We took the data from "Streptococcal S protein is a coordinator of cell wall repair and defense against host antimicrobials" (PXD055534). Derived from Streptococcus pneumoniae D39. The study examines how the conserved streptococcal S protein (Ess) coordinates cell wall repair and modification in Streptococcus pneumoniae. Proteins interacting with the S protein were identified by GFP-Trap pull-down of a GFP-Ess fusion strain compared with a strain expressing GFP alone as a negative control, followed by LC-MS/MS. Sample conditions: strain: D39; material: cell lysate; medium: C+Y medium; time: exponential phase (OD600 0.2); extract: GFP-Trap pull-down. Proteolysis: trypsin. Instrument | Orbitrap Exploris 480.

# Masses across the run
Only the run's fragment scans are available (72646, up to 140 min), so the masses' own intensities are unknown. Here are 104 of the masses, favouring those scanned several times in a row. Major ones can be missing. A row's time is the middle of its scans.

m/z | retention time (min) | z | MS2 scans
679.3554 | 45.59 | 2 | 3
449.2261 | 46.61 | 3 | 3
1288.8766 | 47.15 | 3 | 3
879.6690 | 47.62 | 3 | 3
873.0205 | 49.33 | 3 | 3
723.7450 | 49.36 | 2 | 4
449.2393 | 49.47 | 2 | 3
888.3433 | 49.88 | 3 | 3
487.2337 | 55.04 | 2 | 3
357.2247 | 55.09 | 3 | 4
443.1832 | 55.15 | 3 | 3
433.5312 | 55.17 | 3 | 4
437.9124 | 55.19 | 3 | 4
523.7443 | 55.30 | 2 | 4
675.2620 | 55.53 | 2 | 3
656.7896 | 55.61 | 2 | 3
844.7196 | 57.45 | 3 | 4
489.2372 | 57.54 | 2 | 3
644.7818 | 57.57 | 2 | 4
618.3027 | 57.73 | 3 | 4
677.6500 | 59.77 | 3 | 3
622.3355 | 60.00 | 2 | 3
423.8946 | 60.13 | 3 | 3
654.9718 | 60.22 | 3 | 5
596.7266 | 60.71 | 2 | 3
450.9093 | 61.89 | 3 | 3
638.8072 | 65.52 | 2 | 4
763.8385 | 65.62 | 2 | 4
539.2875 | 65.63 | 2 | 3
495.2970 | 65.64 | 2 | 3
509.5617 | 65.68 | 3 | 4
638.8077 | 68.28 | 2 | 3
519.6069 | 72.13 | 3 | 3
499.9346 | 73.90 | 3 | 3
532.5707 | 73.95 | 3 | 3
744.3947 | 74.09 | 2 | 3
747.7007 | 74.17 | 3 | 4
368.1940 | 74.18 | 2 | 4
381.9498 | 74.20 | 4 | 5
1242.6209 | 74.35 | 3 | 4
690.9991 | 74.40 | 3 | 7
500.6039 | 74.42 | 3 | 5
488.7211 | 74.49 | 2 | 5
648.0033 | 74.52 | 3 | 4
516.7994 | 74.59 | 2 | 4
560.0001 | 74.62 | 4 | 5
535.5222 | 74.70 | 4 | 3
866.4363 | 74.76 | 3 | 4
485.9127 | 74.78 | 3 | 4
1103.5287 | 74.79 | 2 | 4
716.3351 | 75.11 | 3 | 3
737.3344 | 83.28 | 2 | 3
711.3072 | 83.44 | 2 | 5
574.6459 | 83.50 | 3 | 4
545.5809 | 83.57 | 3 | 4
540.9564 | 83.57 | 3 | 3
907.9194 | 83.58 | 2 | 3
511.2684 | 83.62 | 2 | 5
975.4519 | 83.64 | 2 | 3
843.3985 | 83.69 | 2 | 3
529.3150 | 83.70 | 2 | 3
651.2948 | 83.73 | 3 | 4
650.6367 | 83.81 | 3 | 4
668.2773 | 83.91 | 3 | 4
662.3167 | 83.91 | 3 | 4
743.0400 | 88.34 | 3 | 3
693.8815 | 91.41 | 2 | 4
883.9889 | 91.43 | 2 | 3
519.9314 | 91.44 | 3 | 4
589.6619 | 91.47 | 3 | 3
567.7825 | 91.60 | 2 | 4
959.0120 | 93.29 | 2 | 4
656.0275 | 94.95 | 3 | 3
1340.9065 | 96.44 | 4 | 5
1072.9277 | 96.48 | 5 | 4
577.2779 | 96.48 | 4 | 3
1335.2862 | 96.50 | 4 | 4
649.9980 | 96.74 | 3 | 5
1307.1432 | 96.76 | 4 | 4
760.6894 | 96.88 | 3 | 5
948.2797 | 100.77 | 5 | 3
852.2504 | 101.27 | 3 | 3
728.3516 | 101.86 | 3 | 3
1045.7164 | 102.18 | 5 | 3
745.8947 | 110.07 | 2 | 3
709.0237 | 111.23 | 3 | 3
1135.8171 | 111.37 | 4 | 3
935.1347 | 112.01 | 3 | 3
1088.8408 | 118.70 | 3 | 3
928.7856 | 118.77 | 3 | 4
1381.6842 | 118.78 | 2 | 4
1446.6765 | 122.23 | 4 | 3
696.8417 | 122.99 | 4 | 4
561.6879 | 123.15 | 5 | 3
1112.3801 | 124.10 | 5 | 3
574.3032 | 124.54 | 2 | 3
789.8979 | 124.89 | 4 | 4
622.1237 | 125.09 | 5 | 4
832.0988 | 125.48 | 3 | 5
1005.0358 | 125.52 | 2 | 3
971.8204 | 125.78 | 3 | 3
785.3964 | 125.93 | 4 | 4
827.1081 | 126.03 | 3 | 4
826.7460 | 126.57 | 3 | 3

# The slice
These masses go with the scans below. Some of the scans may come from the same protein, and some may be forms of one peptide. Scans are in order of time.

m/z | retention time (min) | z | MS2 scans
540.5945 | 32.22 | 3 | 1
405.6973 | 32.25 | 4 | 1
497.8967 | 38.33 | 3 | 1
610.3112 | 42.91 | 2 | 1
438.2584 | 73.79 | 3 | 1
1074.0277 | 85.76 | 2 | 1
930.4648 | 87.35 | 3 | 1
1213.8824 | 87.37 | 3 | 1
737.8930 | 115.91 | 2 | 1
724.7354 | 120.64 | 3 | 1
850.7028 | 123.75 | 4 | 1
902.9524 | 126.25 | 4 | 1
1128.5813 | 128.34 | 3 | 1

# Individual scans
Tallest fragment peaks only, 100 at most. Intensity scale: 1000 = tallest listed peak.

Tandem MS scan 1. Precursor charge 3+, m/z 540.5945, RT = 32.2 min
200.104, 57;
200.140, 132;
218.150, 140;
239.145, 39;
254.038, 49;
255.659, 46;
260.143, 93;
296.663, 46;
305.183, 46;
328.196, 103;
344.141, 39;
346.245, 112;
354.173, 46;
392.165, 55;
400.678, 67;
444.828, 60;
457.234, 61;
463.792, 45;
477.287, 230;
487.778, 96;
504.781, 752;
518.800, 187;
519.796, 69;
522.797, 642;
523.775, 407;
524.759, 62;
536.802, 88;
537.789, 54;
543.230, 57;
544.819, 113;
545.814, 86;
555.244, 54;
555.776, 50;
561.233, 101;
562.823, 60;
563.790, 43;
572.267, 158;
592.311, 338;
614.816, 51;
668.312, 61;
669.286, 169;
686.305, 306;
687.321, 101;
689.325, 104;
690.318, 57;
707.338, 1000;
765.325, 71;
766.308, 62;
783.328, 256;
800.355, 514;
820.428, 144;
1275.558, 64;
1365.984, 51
Possible sequences: {"KAQEDNNLDDMKAK": "very strong, 99%"}
From: Chaperone protein DnaK (dnaK, Q04LY0)
Matched peaks:
int(AQ)	200.104
b2+	200.140
y2+	218.150
y4++	239.145
int(MK)	260.143
y5++	296.663
b3+	328.196
y3+	346.245
y6++	354.173
b7-NH3++	392.165
b7++	400.678
b4+	457.234
y4+	477.287
y9++	524.759
b5-NH3+	555.244
b5+	572.267
y5+	592.311
b6-NH3+	669.286
b6+	686.305
y6-H2O+	689.325
y6-NH3+	690.318
y6+	707.338
b7-NH3+	783.328
b7+	800.355
y7+	820.428
y11-NH3+	1275.558

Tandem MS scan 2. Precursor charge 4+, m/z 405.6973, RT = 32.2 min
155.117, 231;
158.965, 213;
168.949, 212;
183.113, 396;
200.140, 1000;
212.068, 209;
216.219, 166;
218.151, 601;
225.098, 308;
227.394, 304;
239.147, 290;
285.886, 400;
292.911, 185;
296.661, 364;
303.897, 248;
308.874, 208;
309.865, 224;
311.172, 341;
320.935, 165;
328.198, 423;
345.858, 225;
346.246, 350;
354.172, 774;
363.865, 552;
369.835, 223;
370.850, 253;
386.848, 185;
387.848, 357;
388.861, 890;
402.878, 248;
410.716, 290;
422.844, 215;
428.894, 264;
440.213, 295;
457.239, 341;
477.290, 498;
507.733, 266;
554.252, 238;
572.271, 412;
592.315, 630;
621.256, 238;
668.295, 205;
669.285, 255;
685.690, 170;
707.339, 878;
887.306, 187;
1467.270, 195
Same neutral mass as scan 1, in a different charge state and at about the same time. Shared peaks include that scan's y2+, y3+, y4+, y4++, y5+, y5++, y6+ and y6++.
Possible sequences: {"KAQEDNNLDDMKAK": "very strong, 99%"}
From: Chaperone protein DnaK (dnaK, Q04LY0)
Matched peaks:
b2-NH3+	183.113
b2+	200.140
y2+	218.151
y4++	239.147
y5++	296.661
b3-NH3+	311.172
b3+	328.198
y3+	346.246
y6++	354.172
y7++	410.716
b4-NH3+	440.213
b4+	457.239
y4+	477.290
b5-H2O+	554.252
b5+	572.271
y5+	592.315
b6-H2O+	668.295
b6-NH3+	669.285
y6+	707.339

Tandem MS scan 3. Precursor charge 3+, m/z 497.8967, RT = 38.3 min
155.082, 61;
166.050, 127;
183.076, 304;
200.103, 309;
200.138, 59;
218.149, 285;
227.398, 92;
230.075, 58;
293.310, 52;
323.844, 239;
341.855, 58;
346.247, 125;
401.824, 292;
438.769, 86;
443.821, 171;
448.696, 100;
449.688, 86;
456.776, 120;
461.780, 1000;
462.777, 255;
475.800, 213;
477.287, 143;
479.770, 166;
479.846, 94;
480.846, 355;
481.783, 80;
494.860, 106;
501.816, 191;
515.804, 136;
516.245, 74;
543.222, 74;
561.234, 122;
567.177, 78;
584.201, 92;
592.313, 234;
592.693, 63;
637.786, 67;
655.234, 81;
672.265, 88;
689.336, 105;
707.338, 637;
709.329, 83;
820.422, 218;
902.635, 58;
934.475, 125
Against scan 2, the neutral mass is about 128.09 Da lighter. Recurring here: scan 2's y2+, y3+, y4+, y5+ and y6+. Shifted by that mass: that scan's b3+ to 200.103 (b2+ here).
Possible sequences: {"AQEDNNLDDMKAK": "very strong, 99%"}
From: Chaperone protein DnaK (dnaK, Q04LY0)
Matched peaks:
b2-NH3+	183.076
b2+	200.103
y2-H2O+	200.138
y2+	218.149
y3+	346.247
y4+	477.287
y9-NH3++	516.245
y5+	592.313
y11-H2O++	637.786
b6-NH3+	655.234
b6+	672.265
y6-H2O+	689.336
y6+	707.338
y7+	820.422
y8+	934.475

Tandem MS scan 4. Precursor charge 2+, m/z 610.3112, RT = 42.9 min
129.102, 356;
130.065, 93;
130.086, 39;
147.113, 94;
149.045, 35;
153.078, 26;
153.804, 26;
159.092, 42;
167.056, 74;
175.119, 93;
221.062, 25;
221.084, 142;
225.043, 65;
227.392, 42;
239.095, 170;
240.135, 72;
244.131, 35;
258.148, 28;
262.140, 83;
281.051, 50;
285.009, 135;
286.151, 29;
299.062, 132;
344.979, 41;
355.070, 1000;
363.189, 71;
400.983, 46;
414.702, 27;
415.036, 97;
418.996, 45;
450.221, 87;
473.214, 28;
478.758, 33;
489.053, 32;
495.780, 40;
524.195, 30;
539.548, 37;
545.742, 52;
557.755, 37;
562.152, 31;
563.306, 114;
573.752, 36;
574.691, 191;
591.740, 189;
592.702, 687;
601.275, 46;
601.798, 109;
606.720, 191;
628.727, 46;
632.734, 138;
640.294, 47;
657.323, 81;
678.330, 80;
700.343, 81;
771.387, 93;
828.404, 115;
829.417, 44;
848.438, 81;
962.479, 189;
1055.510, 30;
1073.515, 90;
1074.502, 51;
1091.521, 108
Possible sequences: {"KENGIDLSTDK": "very strong, 99%"}
From: Chaperone protein DnaK (dnaK, Q04LY0)
Matched peaks:
y1-H2O+	129.102
y1-NH3+	130.086
y1+	147.113
b2-H2O+	240.135
y2-H2O+	244.131
b2+	258.148
y2+	262.140
y3+	363.189
y4+	450.221
y5+	563.306
precursor-NH3++	601.798
b6-NH3+	640.294
b6+	657.323
y6+	678.330
y8+	848.438
y9+	962.479
b10-H2O+	1055.510
b10+	1073.515
y10-NH3+	1074.502
y10+	1091.521

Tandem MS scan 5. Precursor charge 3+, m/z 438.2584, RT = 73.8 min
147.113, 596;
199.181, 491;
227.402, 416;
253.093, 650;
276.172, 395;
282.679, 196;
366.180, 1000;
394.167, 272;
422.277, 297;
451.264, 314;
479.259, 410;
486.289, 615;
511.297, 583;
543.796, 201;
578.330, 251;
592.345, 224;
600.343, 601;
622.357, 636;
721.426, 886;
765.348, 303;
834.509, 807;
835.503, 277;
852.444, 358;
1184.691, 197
Possible sequences: {"IIDHLVAEFKK": "very strong, 99%"}
From: Chaperone protein DnaK (dnaK, Q04LY0)
Matched peaks:
y1+	147.113
a2+	199.181
int(DH)	253.093
int(FK)	276.172
int(IDH)	366.180
y3+	422.277
a4+	451.264
b4+	479.259
y8++	486.289
y9++	543.796
b5+	592.345
y10++	600.343
y5+	622.357
y6+	721.426
y7+	834.509

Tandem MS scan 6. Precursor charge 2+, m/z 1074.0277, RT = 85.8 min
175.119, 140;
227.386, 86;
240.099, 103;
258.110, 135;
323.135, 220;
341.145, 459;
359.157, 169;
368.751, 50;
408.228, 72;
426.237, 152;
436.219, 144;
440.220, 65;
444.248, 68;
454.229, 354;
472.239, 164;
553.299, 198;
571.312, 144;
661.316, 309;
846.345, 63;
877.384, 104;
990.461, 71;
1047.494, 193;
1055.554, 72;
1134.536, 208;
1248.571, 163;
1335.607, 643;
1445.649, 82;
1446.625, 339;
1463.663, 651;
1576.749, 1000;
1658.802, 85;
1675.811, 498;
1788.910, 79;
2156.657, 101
Possible sequences: {"EQTIVIQSNSGLTDEEIDR": "very strong, 99%"}
From: Chaperone protein DnaK (dnaK, Q04LY0)
Matched peaks:
y1+	175.119
b2-H2O+	240.099
b2+	258.110
b3-H2O+	341.145
b3+	359.157
a4+	444.248
b4-H2O+	454.229
b4+	472.239
b5-H2O+	553.299
b5+	571.312
y5+	661.316
y7+	877.384
y8+	990.461
y9+	1047.494
y10+	1134.536
y11+	1248.571
y12+	1335.607
y13-H2O+	1445.649
y13-NH3+	1446.625
y13+	1463.663
y14+	1576.749
y15-NH3+	1658.802
y15+	1675.811
y16+	1788.910

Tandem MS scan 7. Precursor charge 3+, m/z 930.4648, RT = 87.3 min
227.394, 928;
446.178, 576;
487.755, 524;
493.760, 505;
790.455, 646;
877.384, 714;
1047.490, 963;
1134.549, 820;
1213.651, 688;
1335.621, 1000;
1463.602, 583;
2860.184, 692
Compared with scan 6, the neutral mass is about 642.33 Da heavier. The peaks in common include scan 6's y7+, y9+, y10+ and y12+. Moved by the same mass: scan 6's b5+ to 1213.651 (b11+ here).
Possible sequences: {"DLGTQKEQTIVIQSNSGLTDEEIDR": "weak, 60%"}
From: Chaperone protein DnaK (dnaK, Q04LY0), if the peptide is right
Matched peaks:
y7+	877.384
y9+	1047.490
y10+	1134.549
b11+	1213.651
y12+	1335.621

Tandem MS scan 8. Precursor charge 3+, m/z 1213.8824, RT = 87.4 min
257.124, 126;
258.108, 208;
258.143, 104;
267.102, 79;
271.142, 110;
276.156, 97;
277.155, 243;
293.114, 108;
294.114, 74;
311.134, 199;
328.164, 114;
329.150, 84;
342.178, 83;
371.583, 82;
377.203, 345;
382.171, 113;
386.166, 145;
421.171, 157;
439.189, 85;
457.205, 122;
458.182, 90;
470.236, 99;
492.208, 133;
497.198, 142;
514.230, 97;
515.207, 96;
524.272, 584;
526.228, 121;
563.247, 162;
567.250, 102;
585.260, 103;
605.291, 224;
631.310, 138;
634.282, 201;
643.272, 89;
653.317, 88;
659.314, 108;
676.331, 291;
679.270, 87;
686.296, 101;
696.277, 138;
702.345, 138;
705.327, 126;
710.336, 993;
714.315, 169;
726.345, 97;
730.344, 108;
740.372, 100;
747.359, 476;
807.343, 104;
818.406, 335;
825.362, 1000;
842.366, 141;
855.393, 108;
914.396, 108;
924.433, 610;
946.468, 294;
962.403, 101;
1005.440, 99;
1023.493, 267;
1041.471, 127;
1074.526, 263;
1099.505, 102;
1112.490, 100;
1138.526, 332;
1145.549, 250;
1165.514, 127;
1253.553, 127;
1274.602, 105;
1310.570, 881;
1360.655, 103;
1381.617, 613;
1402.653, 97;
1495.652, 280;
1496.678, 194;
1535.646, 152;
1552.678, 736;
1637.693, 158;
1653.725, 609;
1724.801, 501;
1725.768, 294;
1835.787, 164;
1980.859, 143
Possible sequences: {"LYEQAAAAQQAQEGAEGAQATGNAGDDVVDGEFTEK": "very strong, 99%"}
From: Chaperone protein DnaK (dnaK, Q04LY0)
Matched peaks:
int(QQ)	257.124
int(EQ)	258.108
y2-H2O+	258.143
int(QAA)	271.142
y2+	276.156
b2+	277.155
int(YE)	293.114
int(AQQ)	328.164
int(QAAA)	342.178
y3+	377.203
int(AQEG)	386.166
int(YEQ)	421.171
int(QAQE)	457.205
int(YEQA)	492.208
y4+	524.272
b5+	605.291
y5+	653.317
b6+	676.331
y6+	710.336
b7-NH3+	730.344
b7+	747.359
y7-H2O+	807.343
b8+	818.406
y7+	825.362
y8+	924.433
b9+	946.468
y9+	1023.493
b10+	1074.526
y10+	1138.526
b11+	1145.549
y11+	1253.553
y12+	1310.570
y13+	1381.617
b13+	1402.653
y14+	1495.652
y15-NH3+	1535.646
y15+	1552.678
y16+	1653.725
y18-NH3+	1835.787
y20+	1980.859

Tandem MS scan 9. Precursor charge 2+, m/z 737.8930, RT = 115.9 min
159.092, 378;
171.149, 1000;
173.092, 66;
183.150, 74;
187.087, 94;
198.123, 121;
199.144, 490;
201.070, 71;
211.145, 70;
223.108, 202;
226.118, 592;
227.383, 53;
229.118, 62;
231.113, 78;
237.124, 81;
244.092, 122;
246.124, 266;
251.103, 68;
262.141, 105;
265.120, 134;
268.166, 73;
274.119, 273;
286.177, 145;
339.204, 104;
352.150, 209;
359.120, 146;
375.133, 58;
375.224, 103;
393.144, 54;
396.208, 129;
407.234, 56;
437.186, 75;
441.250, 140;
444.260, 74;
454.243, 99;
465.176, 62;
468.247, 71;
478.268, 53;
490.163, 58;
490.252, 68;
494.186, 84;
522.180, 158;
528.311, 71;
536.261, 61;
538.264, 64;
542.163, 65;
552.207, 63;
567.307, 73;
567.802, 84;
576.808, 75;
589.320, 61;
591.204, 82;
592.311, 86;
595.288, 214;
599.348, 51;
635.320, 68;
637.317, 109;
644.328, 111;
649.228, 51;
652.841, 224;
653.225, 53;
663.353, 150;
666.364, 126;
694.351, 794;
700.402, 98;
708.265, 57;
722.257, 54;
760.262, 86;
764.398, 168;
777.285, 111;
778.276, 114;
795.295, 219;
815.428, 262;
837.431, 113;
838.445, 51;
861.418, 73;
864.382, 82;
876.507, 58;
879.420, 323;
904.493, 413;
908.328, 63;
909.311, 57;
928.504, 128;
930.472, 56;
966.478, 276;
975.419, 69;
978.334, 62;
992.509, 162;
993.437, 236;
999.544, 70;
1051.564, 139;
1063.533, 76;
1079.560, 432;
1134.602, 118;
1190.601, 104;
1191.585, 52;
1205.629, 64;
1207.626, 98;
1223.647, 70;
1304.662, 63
Possible sequences: {"GIPQIEVTFDIDK": "strong, 90%"}
From: Chaperone protein DnaK (dnaK, Q04LY0)
Matched peaks:
y2+	262.141
b3+	268.166
y3+	375.224
y4+	490.252
y5+	637.317
y11-NH3++	644.328
y11++	652.841
y7+	837.431
y8+	966.478
y9+	1079.560
y10-NH3+	1190.601
y10+	1207.626
y11+	1304.662

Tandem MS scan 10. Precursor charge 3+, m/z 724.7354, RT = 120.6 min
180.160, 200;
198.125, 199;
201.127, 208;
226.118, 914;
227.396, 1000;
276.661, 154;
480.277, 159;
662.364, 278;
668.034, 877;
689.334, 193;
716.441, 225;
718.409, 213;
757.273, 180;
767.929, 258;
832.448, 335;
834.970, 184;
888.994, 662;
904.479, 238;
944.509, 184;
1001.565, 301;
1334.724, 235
Possible sequences: {"GIPQIEVTFDIDKNGIVSVK": "strong, 90%"}
From: Chaperone protein DnaK (dnaK, Q04LY0)
Matched peaks:
y9++	480.277
y18+++	668.034
y7+	716.441
y14++	767.929
y15++	832.448
y16++	888.994
y17-NH3++	944.509
y18++	1001.565
y12+	1334.724

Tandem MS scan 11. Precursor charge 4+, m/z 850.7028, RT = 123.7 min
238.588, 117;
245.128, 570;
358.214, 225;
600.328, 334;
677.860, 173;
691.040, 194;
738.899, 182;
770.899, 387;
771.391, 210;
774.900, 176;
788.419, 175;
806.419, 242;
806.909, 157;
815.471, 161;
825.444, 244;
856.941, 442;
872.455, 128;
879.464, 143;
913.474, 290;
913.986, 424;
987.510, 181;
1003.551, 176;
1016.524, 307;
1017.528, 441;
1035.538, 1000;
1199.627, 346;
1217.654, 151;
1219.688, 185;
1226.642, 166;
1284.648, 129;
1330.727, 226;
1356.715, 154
Possible sequences: {"KDLSGVTSTQISLPFITAGEAGPLHLEM[+15.9949]TLTR": "strong, 90%"}
From: Chaperone protein DnaK (dnaK, Q04LY0)
Matched peaks:
int(PF)	245.128
int(LPF)	358.214
b6+	600.328
y12++	677.860
y14-CH4SO++	738.899
y14++	770.899
b8-NH3+	771.391
b8+	788.419
y15++	806.419
y7-CH4SO+	815.471
y16++	856.941
y7+	879.464
y17++	913.474
y19-CH4SO++	1003.551
y8+	1016.524
b10+	1017.528
y19++	1035.538
b12-H2O+	1199.627
b12+	1217.654
y11-CH4SO+	1219.688
y10+	1226.642
b13+	1330.727

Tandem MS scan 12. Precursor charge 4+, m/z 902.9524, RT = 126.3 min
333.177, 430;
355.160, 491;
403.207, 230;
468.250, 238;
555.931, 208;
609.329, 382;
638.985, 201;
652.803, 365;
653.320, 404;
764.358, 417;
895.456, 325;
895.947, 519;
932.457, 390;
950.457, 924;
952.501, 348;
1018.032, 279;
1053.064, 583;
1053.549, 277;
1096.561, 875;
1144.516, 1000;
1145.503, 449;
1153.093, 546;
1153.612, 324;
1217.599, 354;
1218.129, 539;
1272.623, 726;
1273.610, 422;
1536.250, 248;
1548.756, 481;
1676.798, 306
Possible sequences: {"VSANGKEYTPQEISAMILQYLKGYAEDYLGEK": "strong, 90%"}
From: Chaperone protein DnaK (dnaK, Q04LY0)
Matched peaks:
y3+	333.177
b4-NH3+	355.160
y5+	609.329
b12++	652.803
y15++	895.456
b9-H2O+	932.457
b9+	950.457
y19++	1096.561
y10+	1144.516
y20++	1153.093
y21++	1217.599
y11+	1272.623
y13+	1548.756
y14+	1676.798

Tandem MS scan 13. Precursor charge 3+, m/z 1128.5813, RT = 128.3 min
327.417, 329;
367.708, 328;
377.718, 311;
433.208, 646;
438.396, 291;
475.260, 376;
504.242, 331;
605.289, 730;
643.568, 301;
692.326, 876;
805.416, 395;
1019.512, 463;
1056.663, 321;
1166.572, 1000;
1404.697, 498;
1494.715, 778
Possible sequences: {"ILVFDLGGGTFDVSILELGDGVFDVLSTAGDNK": "strong, 90%"}
From: Chaperone protein DnaK (dnaK, Q04LY0)
Matched peaks:
y4+	433.208
int(LVFD)	475.260
y5+	504.242
y6+	605.289
y7+	692.326
y8+	805.416
y10+	1019.512
y11+	1166.572
y15+	1494.715

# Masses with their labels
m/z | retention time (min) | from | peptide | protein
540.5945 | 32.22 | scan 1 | KAQEDNNLDDMKAK | dnaK
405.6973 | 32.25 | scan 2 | KAQEDNNLDDMKAK | dnaK
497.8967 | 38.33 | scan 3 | AQEDNNLDDMKAK | dnaK
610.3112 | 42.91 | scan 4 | KENGIDLSTDK | dnaK
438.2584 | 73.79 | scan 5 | IIDHLVAEFKK | dnaK
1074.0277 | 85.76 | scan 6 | EQTIVIQSNSGLTDEEIDR | dnaK
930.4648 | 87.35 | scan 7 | DLGTQKEQTIVIQSNSGLTDEEIDR (uncertain) | dnaK, if the peptide is right
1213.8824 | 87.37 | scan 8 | LYEQAAAAQQAQEGAEGAQATGNAGDDVVDGEFTEK | dnaK
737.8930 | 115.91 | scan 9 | GIPQIEVTFDIDK | dnaK
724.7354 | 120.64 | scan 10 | GIPQIEVTFDIDKNGIVSVK | dnaK
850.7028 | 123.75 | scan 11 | KDLSGVTSTQISLPFITAGEAGPLHLEM[+15.9949]TLTR | dnaK
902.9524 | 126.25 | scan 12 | VSANGKEYTPQEISAMILQYLKGYAEDYLGEK | dnaK
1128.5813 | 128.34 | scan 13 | ILVFDLGGGTFDVSILELGDGVFDVLSTAGDNK | dnaK

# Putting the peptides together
- Scans 1, 2, 3, 4, 5, 6, 8, 9, 10, 11, 12 and 13: 11 peptides of Chaperone protein DnaK (dnaK, Q04LY0). These scans cover residues 77-108, 164-196, 206-226, 241-272, 438-457, 466-484, 544-557 and 572-607 of its 607 residues. Scan 7 may belong here too.